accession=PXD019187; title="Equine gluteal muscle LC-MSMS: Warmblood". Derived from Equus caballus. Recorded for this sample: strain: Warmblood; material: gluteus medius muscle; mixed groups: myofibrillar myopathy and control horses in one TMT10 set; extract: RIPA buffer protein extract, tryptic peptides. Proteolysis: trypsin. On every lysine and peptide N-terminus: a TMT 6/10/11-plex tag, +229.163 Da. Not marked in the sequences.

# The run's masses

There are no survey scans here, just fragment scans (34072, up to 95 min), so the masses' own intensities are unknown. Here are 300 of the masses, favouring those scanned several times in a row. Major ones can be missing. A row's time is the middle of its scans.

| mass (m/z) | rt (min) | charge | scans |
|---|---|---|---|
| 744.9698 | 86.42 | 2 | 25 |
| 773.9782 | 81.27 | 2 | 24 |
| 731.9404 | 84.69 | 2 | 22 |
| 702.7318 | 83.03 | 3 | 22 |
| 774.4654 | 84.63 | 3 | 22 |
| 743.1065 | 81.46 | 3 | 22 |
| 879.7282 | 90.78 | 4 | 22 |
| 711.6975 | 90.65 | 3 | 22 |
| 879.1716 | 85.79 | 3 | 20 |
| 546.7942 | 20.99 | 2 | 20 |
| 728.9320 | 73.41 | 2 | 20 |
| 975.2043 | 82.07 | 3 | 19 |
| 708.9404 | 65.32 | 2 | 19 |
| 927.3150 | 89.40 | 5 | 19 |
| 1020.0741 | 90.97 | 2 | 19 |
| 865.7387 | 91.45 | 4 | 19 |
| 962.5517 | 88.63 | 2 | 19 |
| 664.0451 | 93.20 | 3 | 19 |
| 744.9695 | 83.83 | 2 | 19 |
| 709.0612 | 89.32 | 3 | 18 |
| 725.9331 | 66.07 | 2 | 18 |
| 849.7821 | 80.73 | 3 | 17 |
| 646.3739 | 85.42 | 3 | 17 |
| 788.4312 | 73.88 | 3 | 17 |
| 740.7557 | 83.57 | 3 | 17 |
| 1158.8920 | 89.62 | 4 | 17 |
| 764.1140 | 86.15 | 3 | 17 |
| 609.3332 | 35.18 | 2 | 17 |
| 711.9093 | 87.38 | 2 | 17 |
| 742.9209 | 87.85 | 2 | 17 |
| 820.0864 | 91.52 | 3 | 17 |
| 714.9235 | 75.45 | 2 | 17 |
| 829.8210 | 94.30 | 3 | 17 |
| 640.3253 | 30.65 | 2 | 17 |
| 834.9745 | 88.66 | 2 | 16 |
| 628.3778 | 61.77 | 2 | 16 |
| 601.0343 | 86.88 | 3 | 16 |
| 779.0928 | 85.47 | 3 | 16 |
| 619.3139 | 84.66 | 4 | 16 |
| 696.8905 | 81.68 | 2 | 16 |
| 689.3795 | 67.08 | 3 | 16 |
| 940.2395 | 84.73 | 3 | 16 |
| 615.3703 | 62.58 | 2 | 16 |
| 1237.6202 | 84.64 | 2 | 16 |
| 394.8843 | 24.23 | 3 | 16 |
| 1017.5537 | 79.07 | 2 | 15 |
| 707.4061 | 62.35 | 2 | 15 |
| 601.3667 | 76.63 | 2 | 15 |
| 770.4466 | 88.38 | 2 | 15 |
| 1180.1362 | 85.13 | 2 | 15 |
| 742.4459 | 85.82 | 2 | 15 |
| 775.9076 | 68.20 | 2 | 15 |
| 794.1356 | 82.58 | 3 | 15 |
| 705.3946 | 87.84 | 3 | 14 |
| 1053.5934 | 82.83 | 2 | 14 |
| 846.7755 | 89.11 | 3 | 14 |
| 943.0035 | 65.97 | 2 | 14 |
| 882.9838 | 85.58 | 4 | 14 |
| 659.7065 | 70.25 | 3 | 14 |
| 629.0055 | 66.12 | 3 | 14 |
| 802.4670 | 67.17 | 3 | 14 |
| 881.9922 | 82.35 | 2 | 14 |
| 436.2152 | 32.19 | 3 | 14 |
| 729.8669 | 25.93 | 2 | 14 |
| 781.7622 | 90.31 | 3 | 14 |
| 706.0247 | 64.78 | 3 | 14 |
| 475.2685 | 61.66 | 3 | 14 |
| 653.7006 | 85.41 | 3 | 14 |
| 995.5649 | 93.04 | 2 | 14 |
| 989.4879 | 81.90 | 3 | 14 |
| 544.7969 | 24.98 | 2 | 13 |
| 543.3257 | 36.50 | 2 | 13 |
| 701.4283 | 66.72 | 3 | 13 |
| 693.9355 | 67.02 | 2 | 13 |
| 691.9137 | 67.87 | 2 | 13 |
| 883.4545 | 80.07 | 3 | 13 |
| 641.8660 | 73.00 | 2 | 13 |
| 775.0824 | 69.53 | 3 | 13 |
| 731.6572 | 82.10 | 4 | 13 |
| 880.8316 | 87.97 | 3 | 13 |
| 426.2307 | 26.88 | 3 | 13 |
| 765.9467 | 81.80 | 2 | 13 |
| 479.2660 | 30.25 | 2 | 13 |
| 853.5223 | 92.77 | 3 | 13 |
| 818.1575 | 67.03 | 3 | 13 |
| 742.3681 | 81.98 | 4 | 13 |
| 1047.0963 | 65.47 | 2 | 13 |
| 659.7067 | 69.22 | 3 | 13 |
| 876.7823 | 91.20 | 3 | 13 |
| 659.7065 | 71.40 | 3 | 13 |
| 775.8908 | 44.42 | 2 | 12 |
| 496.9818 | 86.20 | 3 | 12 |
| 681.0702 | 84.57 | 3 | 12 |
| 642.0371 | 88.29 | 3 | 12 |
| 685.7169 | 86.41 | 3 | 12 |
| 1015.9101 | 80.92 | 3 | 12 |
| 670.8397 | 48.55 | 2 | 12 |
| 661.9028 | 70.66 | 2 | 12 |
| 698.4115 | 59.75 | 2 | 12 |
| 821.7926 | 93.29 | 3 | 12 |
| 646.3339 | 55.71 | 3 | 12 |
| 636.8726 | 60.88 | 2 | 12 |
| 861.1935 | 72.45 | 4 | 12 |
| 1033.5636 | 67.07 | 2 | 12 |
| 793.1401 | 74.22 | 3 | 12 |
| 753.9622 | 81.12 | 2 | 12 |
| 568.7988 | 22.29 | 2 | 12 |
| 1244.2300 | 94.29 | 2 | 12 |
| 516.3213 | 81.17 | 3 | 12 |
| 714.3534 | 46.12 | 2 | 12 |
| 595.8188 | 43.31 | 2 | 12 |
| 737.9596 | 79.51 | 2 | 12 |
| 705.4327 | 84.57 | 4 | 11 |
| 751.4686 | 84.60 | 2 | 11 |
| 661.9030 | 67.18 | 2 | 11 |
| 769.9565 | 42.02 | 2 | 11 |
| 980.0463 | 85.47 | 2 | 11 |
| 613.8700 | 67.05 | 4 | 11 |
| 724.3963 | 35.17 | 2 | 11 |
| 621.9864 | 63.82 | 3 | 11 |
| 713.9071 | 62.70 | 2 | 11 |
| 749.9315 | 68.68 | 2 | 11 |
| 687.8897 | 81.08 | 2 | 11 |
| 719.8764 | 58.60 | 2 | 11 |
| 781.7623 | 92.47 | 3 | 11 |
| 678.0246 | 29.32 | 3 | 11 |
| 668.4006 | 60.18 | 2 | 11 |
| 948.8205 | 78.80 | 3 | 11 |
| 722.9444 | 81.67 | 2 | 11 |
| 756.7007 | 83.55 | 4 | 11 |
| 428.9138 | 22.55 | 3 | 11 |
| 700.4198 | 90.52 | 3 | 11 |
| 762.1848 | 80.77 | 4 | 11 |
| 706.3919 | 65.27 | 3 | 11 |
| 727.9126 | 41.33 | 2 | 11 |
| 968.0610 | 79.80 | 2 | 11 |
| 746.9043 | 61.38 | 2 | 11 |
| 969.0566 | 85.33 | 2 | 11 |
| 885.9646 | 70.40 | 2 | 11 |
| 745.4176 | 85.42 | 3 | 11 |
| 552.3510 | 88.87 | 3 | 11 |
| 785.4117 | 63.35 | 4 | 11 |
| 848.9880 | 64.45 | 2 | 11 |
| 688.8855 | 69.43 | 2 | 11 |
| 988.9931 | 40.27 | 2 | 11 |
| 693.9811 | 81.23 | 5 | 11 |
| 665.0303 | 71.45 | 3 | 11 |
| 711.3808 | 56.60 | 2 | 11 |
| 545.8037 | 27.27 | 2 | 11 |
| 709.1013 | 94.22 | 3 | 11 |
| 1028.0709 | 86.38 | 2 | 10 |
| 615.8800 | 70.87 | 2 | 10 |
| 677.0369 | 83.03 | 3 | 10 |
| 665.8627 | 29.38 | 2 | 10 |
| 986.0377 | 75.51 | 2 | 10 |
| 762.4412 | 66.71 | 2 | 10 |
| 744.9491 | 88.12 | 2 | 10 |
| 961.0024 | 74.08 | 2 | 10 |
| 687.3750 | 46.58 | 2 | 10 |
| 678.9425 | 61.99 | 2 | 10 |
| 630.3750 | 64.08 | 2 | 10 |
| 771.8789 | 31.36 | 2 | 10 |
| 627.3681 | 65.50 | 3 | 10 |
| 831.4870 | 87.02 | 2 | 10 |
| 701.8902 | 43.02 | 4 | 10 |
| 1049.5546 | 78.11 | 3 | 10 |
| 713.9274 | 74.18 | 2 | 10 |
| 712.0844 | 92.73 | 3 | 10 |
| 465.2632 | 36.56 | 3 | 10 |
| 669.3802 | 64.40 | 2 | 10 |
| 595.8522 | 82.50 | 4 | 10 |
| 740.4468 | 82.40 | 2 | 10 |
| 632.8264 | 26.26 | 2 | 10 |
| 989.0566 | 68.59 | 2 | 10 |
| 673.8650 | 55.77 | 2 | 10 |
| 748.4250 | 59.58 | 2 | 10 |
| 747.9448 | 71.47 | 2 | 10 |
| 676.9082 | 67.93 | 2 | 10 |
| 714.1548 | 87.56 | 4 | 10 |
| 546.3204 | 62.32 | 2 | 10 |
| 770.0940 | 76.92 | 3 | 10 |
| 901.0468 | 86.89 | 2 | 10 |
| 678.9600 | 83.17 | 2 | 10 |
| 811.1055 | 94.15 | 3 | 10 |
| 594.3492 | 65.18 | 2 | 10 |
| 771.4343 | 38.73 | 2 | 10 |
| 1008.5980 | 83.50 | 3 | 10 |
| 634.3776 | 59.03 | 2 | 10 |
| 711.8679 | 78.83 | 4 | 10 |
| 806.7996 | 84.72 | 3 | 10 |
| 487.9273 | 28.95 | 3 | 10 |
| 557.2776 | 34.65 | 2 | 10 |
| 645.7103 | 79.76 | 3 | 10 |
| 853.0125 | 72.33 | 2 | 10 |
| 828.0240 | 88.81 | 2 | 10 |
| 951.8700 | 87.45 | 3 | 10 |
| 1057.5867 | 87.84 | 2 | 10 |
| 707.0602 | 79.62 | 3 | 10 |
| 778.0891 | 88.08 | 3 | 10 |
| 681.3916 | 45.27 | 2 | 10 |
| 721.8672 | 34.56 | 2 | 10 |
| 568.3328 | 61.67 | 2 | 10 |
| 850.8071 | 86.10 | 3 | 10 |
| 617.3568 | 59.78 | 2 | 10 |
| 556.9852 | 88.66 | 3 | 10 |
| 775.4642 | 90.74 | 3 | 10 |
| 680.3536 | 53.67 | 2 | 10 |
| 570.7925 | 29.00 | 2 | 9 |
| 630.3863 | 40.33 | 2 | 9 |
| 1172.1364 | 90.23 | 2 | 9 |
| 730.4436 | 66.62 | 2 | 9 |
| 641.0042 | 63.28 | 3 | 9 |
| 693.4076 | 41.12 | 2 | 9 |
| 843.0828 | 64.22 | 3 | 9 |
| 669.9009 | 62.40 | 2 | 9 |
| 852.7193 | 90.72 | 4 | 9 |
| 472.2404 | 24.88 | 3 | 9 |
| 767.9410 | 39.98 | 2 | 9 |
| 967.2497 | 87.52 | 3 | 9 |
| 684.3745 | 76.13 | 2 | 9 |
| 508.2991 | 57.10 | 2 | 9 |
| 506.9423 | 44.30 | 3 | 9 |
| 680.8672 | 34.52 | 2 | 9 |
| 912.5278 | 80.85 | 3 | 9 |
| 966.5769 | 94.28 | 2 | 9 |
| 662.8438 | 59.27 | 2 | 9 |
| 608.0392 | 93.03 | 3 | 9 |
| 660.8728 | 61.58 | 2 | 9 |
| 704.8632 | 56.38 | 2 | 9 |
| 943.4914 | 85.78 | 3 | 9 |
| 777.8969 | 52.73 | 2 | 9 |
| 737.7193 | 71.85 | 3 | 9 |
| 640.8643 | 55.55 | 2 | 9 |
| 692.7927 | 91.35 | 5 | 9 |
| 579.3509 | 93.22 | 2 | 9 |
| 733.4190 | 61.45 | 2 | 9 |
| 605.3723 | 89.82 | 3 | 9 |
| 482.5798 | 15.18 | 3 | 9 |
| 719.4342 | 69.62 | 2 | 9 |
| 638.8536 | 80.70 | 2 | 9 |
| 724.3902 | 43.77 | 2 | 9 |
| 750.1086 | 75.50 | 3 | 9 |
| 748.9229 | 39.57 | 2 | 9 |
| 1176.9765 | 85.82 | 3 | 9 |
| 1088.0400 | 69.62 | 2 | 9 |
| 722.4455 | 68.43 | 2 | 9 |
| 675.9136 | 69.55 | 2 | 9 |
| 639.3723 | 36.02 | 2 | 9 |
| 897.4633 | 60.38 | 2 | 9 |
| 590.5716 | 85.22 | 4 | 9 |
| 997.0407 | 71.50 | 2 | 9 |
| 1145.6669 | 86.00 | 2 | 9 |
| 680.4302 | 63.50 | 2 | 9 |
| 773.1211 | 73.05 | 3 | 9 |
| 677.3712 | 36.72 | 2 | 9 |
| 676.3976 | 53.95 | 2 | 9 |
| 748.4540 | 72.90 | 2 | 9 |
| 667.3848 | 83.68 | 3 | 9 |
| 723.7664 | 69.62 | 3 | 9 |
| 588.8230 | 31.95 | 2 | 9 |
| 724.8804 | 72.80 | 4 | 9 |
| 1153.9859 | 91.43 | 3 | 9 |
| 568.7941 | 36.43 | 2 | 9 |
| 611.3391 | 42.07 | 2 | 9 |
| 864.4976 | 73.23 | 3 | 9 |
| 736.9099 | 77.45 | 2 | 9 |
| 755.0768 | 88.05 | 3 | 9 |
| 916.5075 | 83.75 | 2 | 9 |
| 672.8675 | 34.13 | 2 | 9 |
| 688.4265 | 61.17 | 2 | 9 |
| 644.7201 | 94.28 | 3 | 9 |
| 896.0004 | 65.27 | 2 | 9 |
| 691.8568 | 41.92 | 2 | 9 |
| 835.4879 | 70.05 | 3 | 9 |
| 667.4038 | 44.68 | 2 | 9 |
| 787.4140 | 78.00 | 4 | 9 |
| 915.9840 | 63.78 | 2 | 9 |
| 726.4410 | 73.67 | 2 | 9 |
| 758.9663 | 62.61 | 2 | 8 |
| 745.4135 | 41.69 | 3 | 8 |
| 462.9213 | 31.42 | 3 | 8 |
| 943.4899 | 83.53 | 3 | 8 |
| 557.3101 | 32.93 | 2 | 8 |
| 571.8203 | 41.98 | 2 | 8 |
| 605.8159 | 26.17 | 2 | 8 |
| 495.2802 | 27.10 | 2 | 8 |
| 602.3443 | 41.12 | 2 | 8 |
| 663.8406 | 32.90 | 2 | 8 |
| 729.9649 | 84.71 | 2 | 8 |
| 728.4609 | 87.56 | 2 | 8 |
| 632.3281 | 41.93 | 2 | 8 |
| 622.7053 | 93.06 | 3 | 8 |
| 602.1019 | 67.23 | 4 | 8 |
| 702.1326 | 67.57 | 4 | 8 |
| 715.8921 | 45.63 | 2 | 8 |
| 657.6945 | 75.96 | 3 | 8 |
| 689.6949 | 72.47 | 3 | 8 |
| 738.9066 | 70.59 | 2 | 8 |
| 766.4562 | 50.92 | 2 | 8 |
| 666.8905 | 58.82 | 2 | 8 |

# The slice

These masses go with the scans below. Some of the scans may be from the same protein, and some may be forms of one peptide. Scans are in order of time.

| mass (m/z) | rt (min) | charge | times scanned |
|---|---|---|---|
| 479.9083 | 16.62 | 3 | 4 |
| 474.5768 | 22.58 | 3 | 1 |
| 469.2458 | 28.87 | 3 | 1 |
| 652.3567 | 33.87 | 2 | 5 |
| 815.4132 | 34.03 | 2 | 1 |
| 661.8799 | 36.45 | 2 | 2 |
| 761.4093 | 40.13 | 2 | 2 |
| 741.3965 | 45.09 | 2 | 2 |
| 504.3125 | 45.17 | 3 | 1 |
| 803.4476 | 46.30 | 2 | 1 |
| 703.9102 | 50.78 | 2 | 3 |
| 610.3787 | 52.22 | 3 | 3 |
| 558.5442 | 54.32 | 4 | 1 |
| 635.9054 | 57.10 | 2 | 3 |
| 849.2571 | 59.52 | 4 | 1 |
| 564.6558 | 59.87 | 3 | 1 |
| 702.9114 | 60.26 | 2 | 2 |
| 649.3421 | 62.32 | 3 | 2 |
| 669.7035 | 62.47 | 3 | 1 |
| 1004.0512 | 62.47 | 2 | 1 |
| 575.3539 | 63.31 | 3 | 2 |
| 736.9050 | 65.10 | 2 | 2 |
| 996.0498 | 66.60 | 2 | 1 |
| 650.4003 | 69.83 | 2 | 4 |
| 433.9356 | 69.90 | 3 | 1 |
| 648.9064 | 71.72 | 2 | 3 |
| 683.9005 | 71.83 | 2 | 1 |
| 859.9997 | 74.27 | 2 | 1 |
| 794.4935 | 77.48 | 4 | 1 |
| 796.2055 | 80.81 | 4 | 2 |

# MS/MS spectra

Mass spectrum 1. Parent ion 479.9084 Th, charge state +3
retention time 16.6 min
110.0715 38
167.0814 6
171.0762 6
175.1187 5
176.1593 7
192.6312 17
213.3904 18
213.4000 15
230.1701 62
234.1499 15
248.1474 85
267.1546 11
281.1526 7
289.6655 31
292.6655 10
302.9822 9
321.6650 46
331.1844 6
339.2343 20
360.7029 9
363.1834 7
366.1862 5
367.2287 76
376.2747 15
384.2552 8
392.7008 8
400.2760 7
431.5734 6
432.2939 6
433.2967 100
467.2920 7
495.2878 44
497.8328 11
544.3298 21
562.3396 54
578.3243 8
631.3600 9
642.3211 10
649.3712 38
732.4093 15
Fragment matches: y1 (376.2747), y2 (433.2967), y3 (562.3396), y4 (649.3712), b1 (367.2287), b2 (495.2878), b2(2+) (248.1474), b3 (642.3211), b3(2+) (321.6650), y3-18 (544.3298), y4-18 (631.3600), y5-64 (732.4093), b3-64 (578.3243), a1 (339.2343), a2 (467.2920), imm. H (110.0715), intact tag (230.1701)
Match: HQM[+15.9949]M[+15.9949]SEGK (prob. 99%)
From: Titin (TTN, A0A9L0SSX3)

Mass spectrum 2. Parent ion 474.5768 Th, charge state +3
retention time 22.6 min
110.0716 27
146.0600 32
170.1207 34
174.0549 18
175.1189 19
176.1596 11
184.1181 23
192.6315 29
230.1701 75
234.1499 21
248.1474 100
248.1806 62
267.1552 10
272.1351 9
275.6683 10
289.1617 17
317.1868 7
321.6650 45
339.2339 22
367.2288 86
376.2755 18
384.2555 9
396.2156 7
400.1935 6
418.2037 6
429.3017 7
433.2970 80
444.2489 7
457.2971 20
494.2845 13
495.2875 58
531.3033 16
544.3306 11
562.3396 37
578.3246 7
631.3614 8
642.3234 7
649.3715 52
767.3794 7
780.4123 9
Against scan 1, this peptide measures about 15.99 Da lighter. Recurring here: scan 1's b2, b2(2+), b3, b3(2+), y1, y2, y3 and y4.
Fragment matches: y1 (376.2755), y2 (433.2970), y3 (562.3396), y4 (649.3715), y5 (780.4123), b1 (367.2288), b1(2+) (184.1181), b2 (495.2875), b2(2+) (248.1474), b3 (642.3234), b3(2+) (321.6650), y3-18 (544.3306), y4-18 (631.3614), b3-64 (578.3246), a1 (339.2339), imm. H (110.0716), intact tag (230.1701)
Match: HQM[+15.9949]MSEGK (prob. 99%)
From: Titin (TTN, A0A9L0SSX3)

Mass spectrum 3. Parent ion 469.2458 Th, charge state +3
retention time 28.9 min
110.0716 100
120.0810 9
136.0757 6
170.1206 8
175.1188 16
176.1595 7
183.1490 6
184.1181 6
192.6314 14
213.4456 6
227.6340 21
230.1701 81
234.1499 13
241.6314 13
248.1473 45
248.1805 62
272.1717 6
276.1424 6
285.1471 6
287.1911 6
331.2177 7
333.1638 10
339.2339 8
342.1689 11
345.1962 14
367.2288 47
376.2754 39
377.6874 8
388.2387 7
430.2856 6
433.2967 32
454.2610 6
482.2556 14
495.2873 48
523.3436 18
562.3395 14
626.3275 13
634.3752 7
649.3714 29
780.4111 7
Compared with scan 2, this peptide measures about 15.99 Da lighter. The peaks in common include scan 2's b1(2+), b2, b2(2+), y1, y2, y3, y4 and y5. Moved by the same mass: scan 2's b3 to 626.3275.
Fragment matches: y1 (376.2754), y2 (433.2967), y3 (562.3395), y4 (649.3714), y5 (780.4111), b1 (367.2288), b1(2+) (184.1181), b2 (495.2873), b2(2+) (248.1473), b3 (626.3275), a1 (339.2339), imm. H (110.0716), intact tag (230.1701)
Match: HQMMSEGK (prob. 99%)
From: Titin (TTN, A0A9L0SSX3)

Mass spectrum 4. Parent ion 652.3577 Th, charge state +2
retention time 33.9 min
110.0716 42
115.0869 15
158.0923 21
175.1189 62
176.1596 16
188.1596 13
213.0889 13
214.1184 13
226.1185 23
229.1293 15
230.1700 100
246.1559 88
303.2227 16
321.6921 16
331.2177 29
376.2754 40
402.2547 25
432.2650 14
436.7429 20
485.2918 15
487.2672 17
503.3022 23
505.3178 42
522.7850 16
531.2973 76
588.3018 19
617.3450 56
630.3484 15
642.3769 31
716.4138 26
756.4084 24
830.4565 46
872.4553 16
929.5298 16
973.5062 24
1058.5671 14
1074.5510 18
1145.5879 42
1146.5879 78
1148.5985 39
Fragment matches: y1 (175.1189), y2 (246.1559), y8 (872.4553), y9 (973.5062), b1 (331.2177), b2 (432.2650), b3 (503.3022), b4 (617.3450), b5 (716.4138), b6 (830.4565), b7 (929.5298), b8 (1058.5671), y1-17 (158.0923), y2-17 (229.1293), b3-18 (485.2918), a1 (303.2227), int. NV (214.1184), intact tag (230.1700)
Match: TTANVNVEAR (prob. 99%)
From: Titin (TTN, A0A9L0SSX3)

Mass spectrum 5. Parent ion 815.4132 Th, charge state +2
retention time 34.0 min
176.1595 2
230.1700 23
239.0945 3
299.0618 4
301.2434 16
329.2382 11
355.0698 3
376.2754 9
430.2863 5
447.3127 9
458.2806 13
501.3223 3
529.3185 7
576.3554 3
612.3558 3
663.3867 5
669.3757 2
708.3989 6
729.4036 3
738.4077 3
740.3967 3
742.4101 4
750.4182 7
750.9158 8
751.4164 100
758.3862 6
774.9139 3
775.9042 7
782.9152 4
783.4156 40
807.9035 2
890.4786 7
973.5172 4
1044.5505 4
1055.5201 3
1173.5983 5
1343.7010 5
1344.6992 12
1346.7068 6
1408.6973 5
Fragment matches: y1 (376.2754), y2 (447.3127), y3 (576.3554), y4 (663.3867), y5 (750.4182), b1 (329.2382), b2 (458.2806), b3 (529.3185), y7-64 (890.4786), b4-64 (612.3558), b5-64 (669.3757), a1 (301.2434), a2 (430.2863), a3 (501.3223), prec-64(2+) (783.4156), intact tag (230.1700)
Match: VEAM[+15.9949]GM[+15.9949]SSEAK (prob. 99%)
From: Titin (TTN, A0A9L0SSX3)

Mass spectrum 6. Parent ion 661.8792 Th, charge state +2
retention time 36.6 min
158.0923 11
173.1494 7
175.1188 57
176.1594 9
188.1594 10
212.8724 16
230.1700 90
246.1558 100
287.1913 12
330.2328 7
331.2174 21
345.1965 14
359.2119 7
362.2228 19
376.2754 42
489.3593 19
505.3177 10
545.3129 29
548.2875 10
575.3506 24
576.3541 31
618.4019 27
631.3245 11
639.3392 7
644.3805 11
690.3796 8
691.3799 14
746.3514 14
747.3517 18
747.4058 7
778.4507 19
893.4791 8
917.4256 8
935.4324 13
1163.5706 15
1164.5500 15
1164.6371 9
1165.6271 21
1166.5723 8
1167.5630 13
Fragment matches: y1 (376.2754), y2 (505.3177), y3 (576.3541), y5 (778.4507), y6 (893.4791), b1 (331.2174), b3 (545.3129), b5 (747.4058), intact tag (230.1700)
Match: TVDTTAEK (prob. 99%)
From: Titin (TTN, A0A9L0SSX3)
Apparently also in the isolation window: GAGTDDSTLVR, charge 2, m/z 660.85; its peaks: y1 (175.1188), y5 (575.3506), b5 (631.3245), y6 (690.3796), b6 (746.3514)

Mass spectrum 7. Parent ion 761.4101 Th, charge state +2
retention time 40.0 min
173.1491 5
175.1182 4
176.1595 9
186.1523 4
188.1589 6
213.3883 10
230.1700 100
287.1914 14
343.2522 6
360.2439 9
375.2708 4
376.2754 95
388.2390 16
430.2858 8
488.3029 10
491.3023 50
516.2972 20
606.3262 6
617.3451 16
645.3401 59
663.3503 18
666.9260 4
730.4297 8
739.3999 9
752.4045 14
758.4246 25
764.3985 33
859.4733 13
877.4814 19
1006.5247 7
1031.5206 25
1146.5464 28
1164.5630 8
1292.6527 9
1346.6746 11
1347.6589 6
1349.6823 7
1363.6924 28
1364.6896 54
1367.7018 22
Fragment matches: y1 (376.2754), y2 (491.3023), y3 (606.3262), y4 (663.3503), y5 (764.3985), y6 (877.4814), y7 (1006.5247), b1 (287.1914), b2 (388.2390), b3 (516.2972), b4 (645.3401), b5 (758.4246), b6 (859.4733), b8 (1031.5206), b9 (1146.5464), a2 (360.2439), a3 (488.3029), a4 (617.3451), a5 (730.4297), prec-18(2+) (752.4045), intact tag (230.1700)
Match: GTQEITGDDK (prob. 99%)
From: Titin (TTN, A0A9L0SSX3)

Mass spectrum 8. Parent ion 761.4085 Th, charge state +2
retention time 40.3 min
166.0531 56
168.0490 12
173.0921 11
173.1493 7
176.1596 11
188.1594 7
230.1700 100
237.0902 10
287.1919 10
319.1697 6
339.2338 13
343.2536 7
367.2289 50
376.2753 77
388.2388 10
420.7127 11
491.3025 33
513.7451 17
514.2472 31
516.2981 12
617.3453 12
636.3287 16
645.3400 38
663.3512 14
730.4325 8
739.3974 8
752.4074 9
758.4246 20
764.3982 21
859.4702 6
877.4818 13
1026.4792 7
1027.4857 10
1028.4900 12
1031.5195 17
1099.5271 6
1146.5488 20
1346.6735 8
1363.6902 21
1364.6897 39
The same precursor as scan 7 and at about the same time. Recurring here: scan 7's b6, b8, b9, y1, y2, y4, y5 and y6.
Fragment matches: y1 (376.2753), y2 (491.3025), y4 (663.3512), y5 (764.3982), y6 (877.4818), b1 (287.1919), b2 (388.2388), b3 (516.2981), b4 (645.3400), b5 (758.4246), b6 (859.4702), b8 (1031.5195), b9 (1146.5488), a4 (617.3453), a5 (730.4325), prec-18(2+) (752.4074), intact tag (230.1700)
Match: GTQEITGDDK (prob. 99%)
From: Titin (TTN, A0A9L0SSX3)

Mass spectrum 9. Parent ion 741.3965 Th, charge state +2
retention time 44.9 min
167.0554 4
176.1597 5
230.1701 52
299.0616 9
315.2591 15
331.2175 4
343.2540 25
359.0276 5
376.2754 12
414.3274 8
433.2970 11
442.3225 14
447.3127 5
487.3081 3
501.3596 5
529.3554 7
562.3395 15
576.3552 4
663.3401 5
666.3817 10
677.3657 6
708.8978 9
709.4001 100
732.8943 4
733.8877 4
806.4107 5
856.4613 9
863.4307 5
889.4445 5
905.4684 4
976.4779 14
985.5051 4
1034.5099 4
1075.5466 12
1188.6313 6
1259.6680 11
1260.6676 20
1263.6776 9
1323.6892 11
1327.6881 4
Fragment matches: y1 (376.2754), y2 (433.2970), y3 (562.3395), y4 (677.3657), y5 (806.4107), b1 (343.2540), b2 (442.3225), b3 (529.3554), y6-64 (889.4445), y7-64 (976.4779), y8-64 (1075.5466), b6-64 (856.4613), b7-64 (985.5051), a1 (315.2591), a2 (414.3274), a3 (501.3596), prec-64(2+) (709.4001), intact tag (230.1701)
Match: LVSM[+15.9949]EDEGK (prob. 99%)
From: Titin (TTN, A0A9L0SSX3)

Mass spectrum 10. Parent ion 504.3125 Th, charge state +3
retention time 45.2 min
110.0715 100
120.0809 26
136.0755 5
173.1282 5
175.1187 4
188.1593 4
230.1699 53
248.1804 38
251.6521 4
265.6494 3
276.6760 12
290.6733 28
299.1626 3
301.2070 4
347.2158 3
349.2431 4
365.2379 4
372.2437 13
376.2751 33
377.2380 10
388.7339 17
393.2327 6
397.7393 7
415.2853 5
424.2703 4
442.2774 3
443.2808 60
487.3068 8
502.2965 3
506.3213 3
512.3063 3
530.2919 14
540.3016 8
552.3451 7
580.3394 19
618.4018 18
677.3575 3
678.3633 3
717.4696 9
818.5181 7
Fragment matches: y1 (376.2751), y3 (618.4018), y4 (717.4696), y5 (818.5181), b1 (301.2070), b2 (372.2437), b3 (443.2808), b4 (580.3394), b4(2+) (290.6733), b5(2+) (347.2158), b6(2+) (397.7393), y2-18 (487.3068), b6-18(2+) (388.7339), a3 (415.2853), a4 (552.3451), imm. H (110.0715), intact tag (230.1699)
Match: AAAHLTVIEK (prob. 99%)
From: Titin (TTN, A0A9L0SSX3)

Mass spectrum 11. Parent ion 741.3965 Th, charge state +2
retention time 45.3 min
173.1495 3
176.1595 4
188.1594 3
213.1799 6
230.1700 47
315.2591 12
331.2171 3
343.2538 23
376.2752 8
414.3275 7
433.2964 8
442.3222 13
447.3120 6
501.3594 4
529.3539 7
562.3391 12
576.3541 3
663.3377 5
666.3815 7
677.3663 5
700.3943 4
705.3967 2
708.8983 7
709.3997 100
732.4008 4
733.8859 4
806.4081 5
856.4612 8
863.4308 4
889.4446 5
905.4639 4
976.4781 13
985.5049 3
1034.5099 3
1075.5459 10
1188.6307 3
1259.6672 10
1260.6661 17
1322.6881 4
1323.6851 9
Same precursor as scan 9 and at about the same time. The peaks in common include that scan's b1, b2, b3, y1, y2, y3, y4 and y5.
Fragment matches: y1 (376.2752), y2 (433.2964), y3 (562.3391), y4 (677.3663), y5 (806.4081), b1 (343.2538), b2 (442.3222), b3 (529.3539), y6-64 (889.4446), y7-64 (976.4781), y8-64 (1075.5459), b6-64 (856.4612), b7-64 (985.5049), a1 (315.2591), a2 (414.3275), a3 (501.3594), prec-64(2+) (709.3997), intact tag (230.1700)
Match: LVSM[+15.9949]EDEGK (prob. 99%)
From: Titin (TTN, A0A9L0SSX3)

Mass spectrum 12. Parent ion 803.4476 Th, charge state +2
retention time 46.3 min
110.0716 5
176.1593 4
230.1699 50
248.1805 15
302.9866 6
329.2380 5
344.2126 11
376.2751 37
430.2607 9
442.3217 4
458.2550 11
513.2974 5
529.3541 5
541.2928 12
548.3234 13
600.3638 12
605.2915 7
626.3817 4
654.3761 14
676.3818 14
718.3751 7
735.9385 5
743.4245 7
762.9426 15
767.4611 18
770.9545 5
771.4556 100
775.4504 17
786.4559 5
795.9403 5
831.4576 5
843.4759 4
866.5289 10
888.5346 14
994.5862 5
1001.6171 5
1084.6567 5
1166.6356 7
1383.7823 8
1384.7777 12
Fragment matches: y1 (376.2751), y3 (548.3234), y4 (676.3818), y5 (775.4504), y6 (888.5346), y7 (1001.6171), b1 (344.2126), b2 (458.2550), b3 (605.2915), b4 (718.3751), b5 (831.4576), y8-64 (1084.6567), b3-64 (541.2928), b4-64 (654.3761), b5-64 (767.4611), b6-64 (866.5289), b7-64 (994.5862), b9-64 (1166.6356), a2 (430.2607), prec-64(2+) (771.4556), intact tag (230.1699)
Match: NNM[+15.9949]IIVQGDK (prob. 99%)
From: Titin (TTN, A0A9L0SSX3)

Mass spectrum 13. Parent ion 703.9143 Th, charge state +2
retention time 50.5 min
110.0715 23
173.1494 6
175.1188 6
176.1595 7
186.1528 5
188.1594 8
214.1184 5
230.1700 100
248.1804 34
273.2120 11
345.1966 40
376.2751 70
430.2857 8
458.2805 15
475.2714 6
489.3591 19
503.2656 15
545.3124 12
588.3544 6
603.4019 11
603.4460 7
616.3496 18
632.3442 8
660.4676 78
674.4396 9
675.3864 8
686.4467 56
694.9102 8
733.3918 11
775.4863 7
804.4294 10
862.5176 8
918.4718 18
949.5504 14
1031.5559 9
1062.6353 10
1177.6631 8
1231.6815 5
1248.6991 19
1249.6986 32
Fragment matches: y1 (376.2751), y2 (489.3591), y3 (603.4019), y4 (674.4396), y5 (775.4863), y6 (862.5176), y7 (949.5504), y8 (1062.6353), b1 (345.1966), b2 (458.2805), b3 (545.3124), b4 (632.3442), b5 (733.3918), b6 (804.4294), b7 (918.4718), b8 (1031.5559), a2 (430.2857), prec-18(2+) (694.9102), intact tag (230.1700)
Match: DLSSTANLK (prob. 99%)
From: Titin (TTN, A0A9L0SSX3)

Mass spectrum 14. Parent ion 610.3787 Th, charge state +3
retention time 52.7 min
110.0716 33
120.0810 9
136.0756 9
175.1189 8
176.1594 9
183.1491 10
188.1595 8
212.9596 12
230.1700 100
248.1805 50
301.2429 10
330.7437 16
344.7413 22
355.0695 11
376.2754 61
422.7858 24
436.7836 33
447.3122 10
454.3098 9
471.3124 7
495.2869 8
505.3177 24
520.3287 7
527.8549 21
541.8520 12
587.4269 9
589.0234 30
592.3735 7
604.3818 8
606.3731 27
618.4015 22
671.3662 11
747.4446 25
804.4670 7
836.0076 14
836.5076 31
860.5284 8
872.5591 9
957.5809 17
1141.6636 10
Fragment matches: y1 (376.2754), y2 (505.3177), y3 (618.4015), y4 (747.4446), y5 (860.5284), y6 (957.5809), y8 (1141.6636), b1 (587.4269), b2(2+) (344.7413), b4 (872.5591), b4(2+) (436.7836), b6(2+) (541.8520), b7(2+) (606.3731), prec-18(3+) (604.3818), intact tag (230.1700)
Match: KTPSPIELEK (prob. 99%)
From: Titin (TTN, A0A9L0SSX3)

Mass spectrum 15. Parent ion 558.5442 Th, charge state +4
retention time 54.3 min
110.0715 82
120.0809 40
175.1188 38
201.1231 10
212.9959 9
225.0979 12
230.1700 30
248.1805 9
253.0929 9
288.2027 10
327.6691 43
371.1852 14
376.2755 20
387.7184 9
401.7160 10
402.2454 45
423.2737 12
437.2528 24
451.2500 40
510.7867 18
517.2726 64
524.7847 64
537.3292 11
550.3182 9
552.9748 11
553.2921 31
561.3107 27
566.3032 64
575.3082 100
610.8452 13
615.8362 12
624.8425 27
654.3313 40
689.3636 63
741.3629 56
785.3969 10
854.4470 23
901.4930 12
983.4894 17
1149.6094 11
Fragment matches: y1 (175.1188), y2 (288.2027), y3 (402.2454), y4 (517.2726), y5 (654.3313), y5(2+) (327.6691), y6 (741.3629), y6(2+) (371.1852), y7 (854.4470), y8 (983.4894), b5(2+) (401.7160), b6 (901.4930), b6(2+) (451.2500), b7(2+) (524.7847), b8 (1149.6094), b8(2+) (575.3082), b9(2+) (624.8425), b10(2+) (689.3636), b5-17 (785.3969), b8-18(2+) (566.3032), b9-18(2+) (615.8362), int. TV (201.1231), int. SH (225.0979), int. HD (253.0929), imm. H (110.0715), imm. F (120.0809), intact tag (230.1700)
Match: ERESAVFTVELSHDNIR (prob. 99%)
From: Titin (TTN, A0A9L0SSX3)

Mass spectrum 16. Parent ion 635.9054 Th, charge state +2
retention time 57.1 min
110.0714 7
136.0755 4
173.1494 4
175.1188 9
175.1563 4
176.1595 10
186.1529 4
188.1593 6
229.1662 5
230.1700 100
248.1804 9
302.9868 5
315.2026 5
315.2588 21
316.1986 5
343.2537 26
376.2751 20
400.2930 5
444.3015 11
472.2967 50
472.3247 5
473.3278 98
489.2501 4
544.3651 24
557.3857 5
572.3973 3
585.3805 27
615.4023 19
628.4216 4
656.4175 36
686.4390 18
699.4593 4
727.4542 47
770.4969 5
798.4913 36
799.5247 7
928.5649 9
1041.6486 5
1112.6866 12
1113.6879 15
Fragment matches: y1 (376.2751), y2 (473.3278), y3 (544.3651), y4 (615.4023), y5 (686.4390), y6 (799.5247), y7 (928.5649), b1 (343.2537), b2 (472.2967), b3 (585.3805), b4 (656.4175), b5 (727.4542), b6 (798.4913), a1 (315.2588), a2 (444.3015), a3 (557.3857), a4 (628.4216), a5 (699.4593), a6 (770.4969), intact tag (230.1700)
Match: LELAAAPK (prob. 99%)
From: Titin (TTN, A0A9L0SSX3)

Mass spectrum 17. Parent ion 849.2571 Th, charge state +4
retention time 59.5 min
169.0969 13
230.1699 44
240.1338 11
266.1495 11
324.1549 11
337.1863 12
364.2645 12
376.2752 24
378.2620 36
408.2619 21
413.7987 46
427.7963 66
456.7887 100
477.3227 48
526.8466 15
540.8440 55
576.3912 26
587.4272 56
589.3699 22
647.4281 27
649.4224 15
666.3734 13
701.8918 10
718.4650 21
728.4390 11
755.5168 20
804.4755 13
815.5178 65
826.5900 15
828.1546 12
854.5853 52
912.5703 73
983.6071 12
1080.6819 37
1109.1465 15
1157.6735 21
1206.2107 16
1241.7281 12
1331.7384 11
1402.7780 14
Fragment matches: y1 (376.2752), y2 (477.3227), y3 (576.3912), y4 (647.4281), y5 (718.4650), y6 (815.5178), y6(2+) (408.2619), y7 (912.5703), y7(2+) (456.7887), y8 (983.6071), y17(2+) (1109.1465), y18(2+) (1157.6735), b1 (587.4272), b3 (755.5168), b3(2+) (378.2620), b4 (854.5853), b4(2+) (427.7963), b6 (1080.6819), b6(2+) (540.8440), b7(2+) (589.3699), b14(3+) (728.4390), b16(2+) (1206.2107), b16(3+) (804.4755), b17(2+) (1241.7281), b17(3+) (828.1546), a4 (826.5900), int. PA (169.0969), int. PAA (240.1338), int. APP (266.1495), int. PEP (324.1549), int. APPA (337.1863), int. PPPK (649.4224), intact tag (230.1699)
Match: KPAVPEPPPKPVEEVEAPPAAVTK (prob. 99%)
From: Titin (TTN, A0A9L0SSX3)

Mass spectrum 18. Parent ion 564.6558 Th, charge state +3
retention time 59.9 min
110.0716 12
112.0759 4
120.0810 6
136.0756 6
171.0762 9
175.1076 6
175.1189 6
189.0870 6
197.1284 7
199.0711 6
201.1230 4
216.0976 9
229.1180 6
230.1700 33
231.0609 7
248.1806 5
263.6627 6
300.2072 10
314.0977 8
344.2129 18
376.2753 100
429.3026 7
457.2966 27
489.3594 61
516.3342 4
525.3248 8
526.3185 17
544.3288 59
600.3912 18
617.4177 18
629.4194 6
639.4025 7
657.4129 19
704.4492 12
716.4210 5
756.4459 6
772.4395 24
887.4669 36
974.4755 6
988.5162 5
Fragment matches: y1 (376.2753), y2 (489.3594), y3 (617.4177), y4 (704.4492), b1 (344.2129), b2 (457.2966), b3 (544.3288), b4 (657.4129), b5 (772.4395), b6 (887.4669), b7 (988.5162), y3-17 (600.3912), b3-18 (526.3185), b4-18 (639.4025), a2 (429.3026), a3 (516.3342), a4 (629.4194), int. TS-18 (171.0762), int. TS (189.0870), int. LS (201.1230), int. SQ (216.0976), int. ID (229.1180), int. DD (231.0609), intact tag (230.1700)
Match: NLSIDDTSQIK (prob. 99%)
From: Titin (TTN, A0A9L0SSX3)

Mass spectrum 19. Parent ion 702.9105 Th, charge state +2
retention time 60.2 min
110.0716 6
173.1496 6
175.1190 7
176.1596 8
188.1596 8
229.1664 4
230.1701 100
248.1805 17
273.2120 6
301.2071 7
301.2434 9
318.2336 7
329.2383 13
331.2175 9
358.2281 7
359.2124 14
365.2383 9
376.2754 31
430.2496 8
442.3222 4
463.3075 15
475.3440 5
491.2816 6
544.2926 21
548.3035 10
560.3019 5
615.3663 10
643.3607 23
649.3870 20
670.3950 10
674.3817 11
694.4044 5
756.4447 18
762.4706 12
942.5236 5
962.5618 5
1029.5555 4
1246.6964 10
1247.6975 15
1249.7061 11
Fragment matches: y1 (376.2754), y2 (463.3075), y3 (649.3870), y4 (762.4706), b1 (359.2124), b2 (430.2496), b3 (544.2926), b4 (643.3607), b5 (756.4447), b6 (942.5236), b7 (1029.5555), a1 (331.2175), a4 (615.3663), prec-17(2+) (694.4044), intact tag (230.1701)
Match: EANVIWSK (prob. 99%)
From: Titin (TTN, A0A9L0SSX3)

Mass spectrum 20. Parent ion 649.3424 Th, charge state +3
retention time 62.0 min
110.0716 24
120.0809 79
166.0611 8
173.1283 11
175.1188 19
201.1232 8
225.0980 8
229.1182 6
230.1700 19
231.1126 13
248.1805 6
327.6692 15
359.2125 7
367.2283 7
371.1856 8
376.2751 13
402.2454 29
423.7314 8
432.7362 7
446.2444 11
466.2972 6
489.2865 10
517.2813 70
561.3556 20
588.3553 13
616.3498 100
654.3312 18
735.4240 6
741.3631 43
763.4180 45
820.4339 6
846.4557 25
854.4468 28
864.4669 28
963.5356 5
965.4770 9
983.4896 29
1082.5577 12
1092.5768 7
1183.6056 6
Against scan 15, this peptide measures about 285.14 Da lighter. The peaks in common include scan 15's y1, y3, y5, y5(2+), y6, y6(2+), y7 and y8. Shifted by that mass: that scan's b6 to 616.3498 (b4 here), b8 to 864.4669 (b6 here).
Fragment matches: y1 (175.1188), y3 (402.2454), y5 (654.3312), y5(2+) (327.6692), y6 (741.3631), y6(2+) (371.1856), y7 (854.4468), y8 (983.4896), y9 (1082.5577), y10 (1183.6056), b1 (359.2125), b2 (446.2444), b3 (517.2813), b4 (616.3498), b5 (763.4180), b6 (864.4669), b7 (963.5356), b8 (1092.5768), y8-18 (965.4770), b6-18 (846.4557), a3 (489.2865), a4 (588.3553), a5 (735.4240), int. TV-28 (173.1283), int. TV (201.1232), int. SH (225.0980), int. VE (229.1182), imm. H (110.0716), imm. F (120.0809), intact tag (230.1700)
Match: ESAVFTVELSHDNIR (prob. 99%)
From: Titin (TTN, A0A9L0SSX3)

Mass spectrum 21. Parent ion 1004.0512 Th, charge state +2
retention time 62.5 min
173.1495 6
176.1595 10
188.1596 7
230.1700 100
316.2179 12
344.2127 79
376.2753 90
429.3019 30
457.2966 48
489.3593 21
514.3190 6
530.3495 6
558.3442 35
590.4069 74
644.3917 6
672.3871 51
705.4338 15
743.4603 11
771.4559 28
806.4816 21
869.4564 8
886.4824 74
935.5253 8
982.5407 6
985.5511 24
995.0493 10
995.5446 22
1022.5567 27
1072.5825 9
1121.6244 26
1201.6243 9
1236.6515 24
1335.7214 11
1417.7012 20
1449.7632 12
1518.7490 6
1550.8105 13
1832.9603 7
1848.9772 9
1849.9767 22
Fragment matches: y1 (376.2753), y2 (489.3593), y3 (590.4069), y4 (705.4338), y5 (806.4816), y6 (935.5253), y7 (1022.5567), y8 (1121.6244), y9 (1236.6515), y10 (1335.7214), y11 (1449.7632), y12 (1550.8105), b1 (344.2127), b2 (457.2966), b3 (558.3442), b4 (672.3871), b5 (771.4559), b6 (886.4824), b7 (985.5511), b8 (1072.5825), b9 (1201.6243), b11 (1417.7012), b12 (1518.7490), b6-17 (869.4564), a1 (316.2179), a2 (429.3019), a3 (530.3495), a4 (644.3917), a5 (743.4603), prec-18(2+) (995.0493), prec-17(2+) (995.5446), intact tag (230.1700)
Match: NLTNVDVSETDTIK (prob. 99%)
From: Titin (TTN, A0A9L0SSX3)

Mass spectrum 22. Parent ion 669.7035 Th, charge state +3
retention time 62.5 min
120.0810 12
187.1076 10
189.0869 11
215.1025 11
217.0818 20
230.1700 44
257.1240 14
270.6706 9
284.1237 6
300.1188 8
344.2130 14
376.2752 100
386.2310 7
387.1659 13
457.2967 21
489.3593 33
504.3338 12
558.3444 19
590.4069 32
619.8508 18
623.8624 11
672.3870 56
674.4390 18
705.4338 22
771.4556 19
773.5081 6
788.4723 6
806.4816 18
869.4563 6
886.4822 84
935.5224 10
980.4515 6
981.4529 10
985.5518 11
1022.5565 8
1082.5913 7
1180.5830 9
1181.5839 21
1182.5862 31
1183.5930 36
Same neutral mass as scan 21, at another charge and at about the same time. Shared peaks include that scan's b7, y1, y2, y3, y4, y5, y6 and y7.
Fragment matches: y1 (376.2752), y2 (489.3593), y3 (590.4069), y4 (705.4338), y5 (806.4816), y6 (935.5224), y7 (1022.5565), b1 (344.2130), b2 (457.2967), b3 (558.3444), b4 (672.3870), b5 (771.4556), b6 (886.4822), b7 (985.5518), y5-18 (788.4723), b6-17 (869.4563), int. VS (187.1076), int. SE-28 (189.0869), int. VD (215.1025), int. SE (217.0818), intact tag (230.1700)
Match: NLTNVDVSETDTIK (prob. 99%)
From: Titin (TTN, A0A9L0SSX3)

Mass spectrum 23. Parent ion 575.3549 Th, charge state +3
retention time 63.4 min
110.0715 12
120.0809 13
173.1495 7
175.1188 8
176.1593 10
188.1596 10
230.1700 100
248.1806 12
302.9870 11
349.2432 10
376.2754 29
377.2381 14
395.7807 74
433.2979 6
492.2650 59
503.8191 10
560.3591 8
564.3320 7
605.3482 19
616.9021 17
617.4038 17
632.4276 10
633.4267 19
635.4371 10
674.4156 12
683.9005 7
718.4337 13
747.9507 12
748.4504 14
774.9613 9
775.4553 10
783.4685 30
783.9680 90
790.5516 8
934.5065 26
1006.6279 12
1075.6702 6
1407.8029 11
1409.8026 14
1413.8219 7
Fragment matches: y1 (376.2754), y3 (790.5516), y3(2+) (395.7807), y5 (1006.6279), y5(2+) (503.8191), y6(2+) (560.3591), y7(2+) (616.9021), y8(2+) (674.4156), b1 (377.2381), b2 (492.2650), b3 (605.3482), b4 (718.4337), b6 (934.5065), a1 (349.2432), imm. F (120.0809), intact tag (230.1700), y7(2+)+i (617.4038)
Match: FDIITDGKK (prob. 98%)
From: Titin (TTN, A0A9L0SSX3)

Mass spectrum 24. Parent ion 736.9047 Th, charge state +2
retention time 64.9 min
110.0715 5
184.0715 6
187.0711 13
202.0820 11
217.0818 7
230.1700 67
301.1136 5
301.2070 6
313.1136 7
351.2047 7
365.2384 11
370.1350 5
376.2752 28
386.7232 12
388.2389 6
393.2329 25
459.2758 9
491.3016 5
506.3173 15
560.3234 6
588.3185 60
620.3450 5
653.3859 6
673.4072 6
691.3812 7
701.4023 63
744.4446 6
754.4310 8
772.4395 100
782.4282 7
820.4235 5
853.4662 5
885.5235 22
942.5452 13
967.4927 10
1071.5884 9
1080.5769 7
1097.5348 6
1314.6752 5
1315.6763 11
Fragment matches: y1 (376.2752), y2 (491.3016), y3 (620.3450), y4 (691.3812), y5 (820.4235), y6 (967.4927), y7 (1080.5769), b1 (393.2329), b2 (506.3173), b3 (653.3859), b4 (782.4282), b5 (853.4662), b7 (1097.5348), a1 (365.2384), a4 (754.4310), intact tag (230.1700)
Match: YIFEAEDK (prob. 99%)
From: Titin (TTN, A0A9L0SSX3)

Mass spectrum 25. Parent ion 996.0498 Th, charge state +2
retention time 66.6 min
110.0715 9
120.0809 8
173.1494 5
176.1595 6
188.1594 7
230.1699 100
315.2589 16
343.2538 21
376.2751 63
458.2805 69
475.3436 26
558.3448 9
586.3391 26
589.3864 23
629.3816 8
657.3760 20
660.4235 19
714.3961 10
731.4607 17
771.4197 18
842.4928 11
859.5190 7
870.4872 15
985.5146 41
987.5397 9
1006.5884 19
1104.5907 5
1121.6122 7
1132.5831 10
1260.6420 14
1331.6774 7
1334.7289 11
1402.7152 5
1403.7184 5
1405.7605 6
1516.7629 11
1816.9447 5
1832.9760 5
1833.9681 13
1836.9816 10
Fragment matches: y1 (376.2751), y2 (475.3436), y3 (589.3864), y4 (660.4235), y5 (731.4607), y6 (859.5190), y7 (1006.5884), y8 (1121.6122), y11 (1334.7289), y12 (1405.7605), b1 (343.2538), b2 (458.2805), b3 (586.3391), b4 (657.3760), b5 (714.3961), b6 (771.4197), b7 (870.4872), b8 (985.5146), b9 (1132.5831), b10 (1260.6420), b11 (1331.6774), b12 (1402.7152), b13 (1516.7629), y6-17 (842.4928), y8-17 (1104.5907), a1 (315.2589), a3 (558.3448), a4 (629.3816), prec-17(2+) (987.5397), imm. F (120.0809), intact tag (230.1699), b12+i (1403.7184)
Match: LDQAGGVDFQAANVK (prob. 99%)
From: Titin (TTN, A0A9L0SSX3)

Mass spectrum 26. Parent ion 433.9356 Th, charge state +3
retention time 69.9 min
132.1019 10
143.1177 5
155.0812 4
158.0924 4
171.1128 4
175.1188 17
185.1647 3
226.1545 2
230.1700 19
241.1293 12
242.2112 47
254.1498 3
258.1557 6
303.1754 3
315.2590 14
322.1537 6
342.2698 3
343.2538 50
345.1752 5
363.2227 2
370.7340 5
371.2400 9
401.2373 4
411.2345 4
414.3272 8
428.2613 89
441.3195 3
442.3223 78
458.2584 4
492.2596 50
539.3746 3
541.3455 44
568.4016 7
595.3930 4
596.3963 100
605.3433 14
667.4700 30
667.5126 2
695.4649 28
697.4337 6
Fragment matches: y1 (175.1188), y2 (322.1537), y4 (492.2596), y5 (605.3433), y5(2+) (303.1754), b1 (343.2538), b2 (442.3223), b3 (539.3746), b4 (596.3963), b5 (695.4649), y1-17 (158.0924), y2-64 (258.1557), y3-64 (371.2400), y5-64 (541.3455), y7-64 (697.4337), a1 (315.2590), a2 (414.3272), a4 (568.4016), a5 (667.4700), prec-17(3+) (428.2613), int. IG-28 (143.1177), int. PG (155.0812), int. IG (171.1128), int. VPG (254.1498), intact tag (230.1700)
Match: IVPGVIGLM[+15.9949]R (prob. 99%)
From: Titin (TTN, A0A9L0SSX3)

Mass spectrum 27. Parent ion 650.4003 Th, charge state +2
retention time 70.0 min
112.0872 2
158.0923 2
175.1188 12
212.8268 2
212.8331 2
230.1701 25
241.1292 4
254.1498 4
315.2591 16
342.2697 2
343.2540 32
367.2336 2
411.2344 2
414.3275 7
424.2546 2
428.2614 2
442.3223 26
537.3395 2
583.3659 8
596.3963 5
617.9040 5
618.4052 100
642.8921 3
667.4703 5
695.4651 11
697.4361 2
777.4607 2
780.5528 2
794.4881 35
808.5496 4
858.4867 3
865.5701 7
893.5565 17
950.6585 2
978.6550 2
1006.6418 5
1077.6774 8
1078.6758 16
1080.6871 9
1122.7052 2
Same neutral mass as scan 26, at another charge and at about the same time. Shared peaks include scan 26's b1, b2, b4, b5 and y1.
Fragment matches: y1 (175.1188), y8 (858.4867), b1 (343.2540), b2 (442.3223), b4 (596.3963), b5 (695.4651), b6 (808.5496), b7 (865.5701), b8 (978.6550), y1-17 (158.0923), y4-64 (428.2614), y7-64 (697.4361), y8-64 (794.4881), y9-64 (893.5565), a1 (315.2591), a2 (414.3275), a5 (667.4703), a6 (780.5528), a8 (950.6585), prec-64(2+) (618.4052), int. VPG (254.1498), int. PGVI (367.2336), int. PGVIG (424.2546), int. PGVIGL (537.3395), imm. R-17 (112.0872), intact tag (230.1701)
Match: IVPGVIGLM[+15.9949]R (prob. 99%)
From: Titin (TTN, A0A9L0SSX3)

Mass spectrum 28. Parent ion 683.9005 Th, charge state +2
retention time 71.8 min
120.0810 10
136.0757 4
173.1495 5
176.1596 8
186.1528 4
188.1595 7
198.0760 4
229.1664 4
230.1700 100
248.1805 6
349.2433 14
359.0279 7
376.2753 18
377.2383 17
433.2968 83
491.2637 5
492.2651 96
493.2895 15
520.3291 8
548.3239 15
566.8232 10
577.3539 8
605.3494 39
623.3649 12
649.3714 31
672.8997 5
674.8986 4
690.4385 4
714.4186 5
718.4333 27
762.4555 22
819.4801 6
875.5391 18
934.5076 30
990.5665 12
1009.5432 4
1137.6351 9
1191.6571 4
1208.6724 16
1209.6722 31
Compared with scan 23, this peptide measures about 357.26 Da lighter. Shared peaks include scan 23's b1, b2, b3, b4, b6 and y1. Shifted by that mass: scan 23's y3 to 433.2968 (y2 here), y5 to 649.3714 (y4 here).
Fragment matches: y1 (376.2753), y2 (433.2968), y3 (548.3239), y4 (649.3714), y5 (762.4555), y6 (875.5391), y7 (990.5665), b1 (377.2383), b2 (492.2651), b3 (605.3494), b4 (718.4333), b5 (819.4801), b6 (934.5076), a1 (349.2433), a3 (577.3539), a4 (690.4385), prec-18(2+) (674.8986), imm. F (120.0810), intact tag (230.1700)
Match: FDIITDGK (prob. 99%)
From: Titin (TTN, A0A9L0SSX3)

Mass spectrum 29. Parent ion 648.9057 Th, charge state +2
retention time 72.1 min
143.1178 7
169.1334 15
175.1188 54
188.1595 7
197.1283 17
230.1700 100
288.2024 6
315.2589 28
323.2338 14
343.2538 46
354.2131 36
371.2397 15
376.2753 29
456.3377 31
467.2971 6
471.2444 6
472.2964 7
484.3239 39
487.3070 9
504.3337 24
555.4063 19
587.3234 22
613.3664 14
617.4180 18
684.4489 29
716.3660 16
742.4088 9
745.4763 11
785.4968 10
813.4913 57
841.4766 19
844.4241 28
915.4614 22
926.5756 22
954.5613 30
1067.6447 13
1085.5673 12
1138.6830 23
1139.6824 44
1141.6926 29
Fragment matches: y1 (175.1188), y3 (371.2397), y4 (484.3239), y5 (613.3664), y6 (742.4088), y7 (841.4766), y8 (954.5613), b1 (343.2538), b2 (456.3377), b3 (555.4063), b4 (684.4489), b5 (813.4913), b6 (926.5756), y3-17 (354.2131), y4-17 (467.2971), a1 (315.2589), a5 (785.4968), int. PV-28 (169.1334), int. PV (197.1283), int. IVEE (471.2444), intact tag (230.1700)
Match: LIVEELPVR (prob. 99%)
From: Titin (TTN, A0A9L0SSX3)
Apparently also in the isolation window: IEDEQALGIQLQK, charge 3, m/z 648.38; its peaks: y1 (376.2753), b2 (472.2964), y2 (504.3337), b3 (587.3234), y3 (617.4180), b4 (716.3660), y4 (745.4763), b5 (844.4241), b6 (915.4614), b8 (1085.5673)

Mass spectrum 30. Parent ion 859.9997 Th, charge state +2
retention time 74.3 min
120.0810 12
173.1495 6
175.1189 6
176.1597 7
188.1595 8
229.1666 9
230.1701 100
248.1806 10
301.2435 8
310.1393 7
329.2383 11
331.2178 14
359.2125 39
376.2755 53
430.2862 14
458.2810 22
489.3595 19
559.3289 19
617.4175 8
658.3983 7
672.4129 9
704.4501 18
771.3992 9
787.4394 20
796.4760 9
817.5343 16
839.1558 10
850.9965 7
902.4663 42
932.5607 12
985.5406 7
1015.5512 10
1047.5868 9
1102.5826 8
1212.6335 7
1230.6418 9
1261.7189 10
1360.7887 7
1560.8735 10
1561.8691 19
Fragment matches: y1 (376.2755), y2 (489.3595), y3 (617.4175), y4 (704.4501), y5 (817.5343), y6 (932.5607), y7 (1047.5868), y9 (1261.7189), y10 (1360.7887), b1 (359.2125), b2 (458.2810), b3 (559.3289), b4 (672.4129), b5 (787.4394), b6 (902.4663), b7 (1015.5512), b8 (1102.5826), b9 (1230.6418), b9-18 (1212.6335), a1 (331.2178), a2 (430.2862), prec-18(2+) (850.9965), intact tag (230.1701)
Match: EVTLDDISQIK (prob. 99%)
From: Titin (TTN, A0A9L0SSX3)

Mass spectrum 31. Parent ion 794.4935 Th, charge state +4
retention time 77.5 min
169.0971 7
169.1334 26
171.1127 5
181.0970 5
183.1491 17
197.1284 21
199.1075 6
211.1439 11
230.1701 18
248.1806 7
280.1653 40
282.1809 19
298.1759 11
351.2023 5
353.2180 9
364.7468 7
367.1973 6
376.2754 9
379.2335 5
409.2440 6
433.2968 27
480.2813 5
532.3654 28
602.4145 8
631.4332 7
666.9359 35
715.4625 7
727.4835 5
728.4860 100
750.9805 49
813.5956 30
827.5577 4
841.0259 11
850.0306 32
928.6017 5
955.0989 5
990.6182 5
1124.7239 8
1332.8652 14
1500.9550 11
Fragment matches: y1 (376.2754), y2 (433.2968), y3 (532.3654), y4 (631.4332), y5 (728.4860), y5(2+) (364.7468), y6 (827.5577), y7 (928.6017), y9 (1124.7239), b3 (813.5956), b7(2+) (602.4145), b8 (1332.8652), b8(2+) (666.9359), b9(2+) (715.4625), b10 (1500.9550), b10(2+) (750.9805), b12(2+) (850.0306), b14(2+) (955.0989), b15(2+) (990.6182), b12-18(2+) (841.0259), int. PA (169.0971), int. PV-28 (169.1334), int. PT-28 (171.1127), int. PT-18 (181.0970), int. PI-28 (183.1491), int. PV (197.1284), int. PT (199.1075), int. PI (211.1439), int. PVT-18 (280.1653), int. PIA (282.1809), int. PVT (298.1759), int. PIAA (353.2180), int. PAPT (367.1973), int. PTPI (409.2440), int. PTPIA (480.2813), intact tag (230.1701)
Match: IIKPPPVEPAPTPIAAPVTVPVVGK (prob. 99%)
From: Titin (TTN, A0A9L0SSX3)

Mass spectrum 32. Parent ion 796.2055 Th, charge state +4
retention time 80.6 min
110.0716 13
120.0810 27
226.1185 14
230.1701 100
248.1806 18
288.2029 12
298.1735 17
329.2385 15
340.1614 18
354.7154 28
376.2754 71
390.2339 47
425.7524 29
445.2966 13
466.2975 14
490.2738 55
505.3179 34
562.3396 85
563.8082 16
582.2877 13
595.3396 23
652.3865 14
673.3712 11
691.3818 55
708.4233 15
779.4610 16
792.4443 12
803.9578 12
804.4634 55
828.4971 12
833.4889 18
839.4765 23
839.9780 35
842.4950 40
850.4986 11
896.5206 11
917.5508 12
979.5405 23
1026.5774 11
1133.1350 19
Fragment matches: y1 (376.2754), y2 (505.3179), y3 (562.3396), y4 (691.3818), y5 (804.4634), y6 (917.5508), b1 (329.2385), b2 (466.2975), b3 (595.3396), b3(2+) (298.1735), b4 (708.4233), b4(2+) (354.7154), b5 (779.4610), b5(2+) (390.2339), b6 (850.4986), b6(2+) (425.7524), b7 (979.5405), b7(2+) (490.2738), b8(2+) (563.8082), b11(2+) (842.4950), b16(2+) (1133.1350), y4-18 (673.3712), b11-18(2+) (833.4889), int. PQ (226.1185), int. PQN (340.1614), int. SK (445.2966), int. PQNLE (582.2877), imm. H (110.0716), imm. F (120.0810), intact tag (230.1701)
Match: VHELAAEFISKPQNLEILEGEK (prob. 99%)
From: Titin (TTN, A0A9L0SSX3)

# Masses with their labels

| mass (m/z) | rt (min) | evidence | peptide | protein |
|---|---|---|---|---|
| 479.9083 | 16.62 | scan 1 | HQM[+15.9949]M[+15.9949]SEGK | TTN |
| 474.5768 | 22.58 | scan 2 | HQM[+15.9949]MSEGK | TTN |
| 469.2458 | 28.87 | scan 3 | HQMMSEGK | TTN |
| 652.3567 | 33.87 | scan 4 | TTANVNVEAR | TTN |
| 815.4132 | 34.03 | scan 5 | VEAM[+15.9949]GM[+15.9949]SSEAK | TTN |
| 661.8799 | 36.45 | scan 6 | TVDTTAEK | TTN |
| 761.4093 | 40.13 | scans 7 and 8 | GTQEITGDDK | TTN |
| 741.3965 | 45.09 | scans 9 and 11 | LVSM[+15.9949]EDEGK | TTN |
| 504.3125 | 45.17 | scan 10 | AAAHLTVIEK | TTN |
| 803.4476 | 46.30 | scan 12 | NNM[+15.9949]IIVQGDK | TTN |
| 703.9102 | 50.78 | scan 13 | DLSSTANLK | TTN |
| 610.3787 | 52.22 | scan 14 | KTPSPIELEK | TTN |
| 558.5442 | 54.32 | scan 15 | ERESAVFTVELSHDNIR | TTN |
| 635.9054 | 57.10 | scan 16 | LELAAAPK | TTN |
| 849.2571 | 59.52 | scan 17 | KPAVPEPPPKPVEEVEAPPAAVTK | TTN |
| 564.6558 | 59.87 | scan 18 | NLSIDDTSQIK | TTN |
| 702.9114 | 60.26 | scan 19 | EANVIWSK | TTN |
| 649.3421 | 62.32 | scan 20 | ESAVFTVELSHDNIR | TTN |
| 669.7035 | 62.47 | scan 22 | NLTNVDVSETDTIK | TTN |
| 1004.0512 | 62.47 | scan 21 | NLTNVDVSETDTIK | TTN |
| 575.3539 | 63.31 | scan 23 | FDIITDGKK | TTN |
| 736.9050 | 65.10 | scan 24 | YIFEAEDK | TTN |
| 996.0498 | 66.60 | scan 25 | LDQAGGVDFQAANVK | TTN |
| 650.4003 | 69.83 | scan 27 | IVPGVIGLM[+15.9949]R | TTN |
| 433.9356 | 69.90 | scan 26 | IVPGVIGLM[+15.9949]R | TTN |
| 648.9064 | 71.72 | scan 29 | LIVEELPVR | TTN |
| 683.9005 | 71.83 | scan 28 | FDIITDGK | TTN |
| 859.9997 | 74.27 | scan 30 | EVTLDDISQIK | TTN |
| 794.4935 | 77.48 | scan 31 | IIKPPPVEPAPTPIAAPVTVPVVGK | TTN |
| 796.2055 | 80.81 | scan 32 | VHELAAEFISKPQNLEILEGEK | TTN |

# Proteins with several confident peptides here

- Scans 1, 2, 3, 4, 5, 6, 7, 8, 9, 10, 11, 12, 13, 14, 15, 16, 17, 18, 19, 20, 21, 22, 23, 24, 25, 26, 27, 28, 29, 30, 31 and 32: 26 peptides of Titin (TTN, A0A9L0SSX3). These scans cover residues 10905-10928, 10963-10987, 11011-11020, 11137-11145, 11190-11199, 11444-11451, 11462-11470, 11566-11576, 11581-11589, 11672-11681, 11807-11816, 11841-11848, 11874-11890, 11905-11913, 11921-11942, 12102-12116, 12400-12413, 12479-12500, 12562-12571, 12879-12896, 12926-12933 and 12976-12983 of its 33401 residues.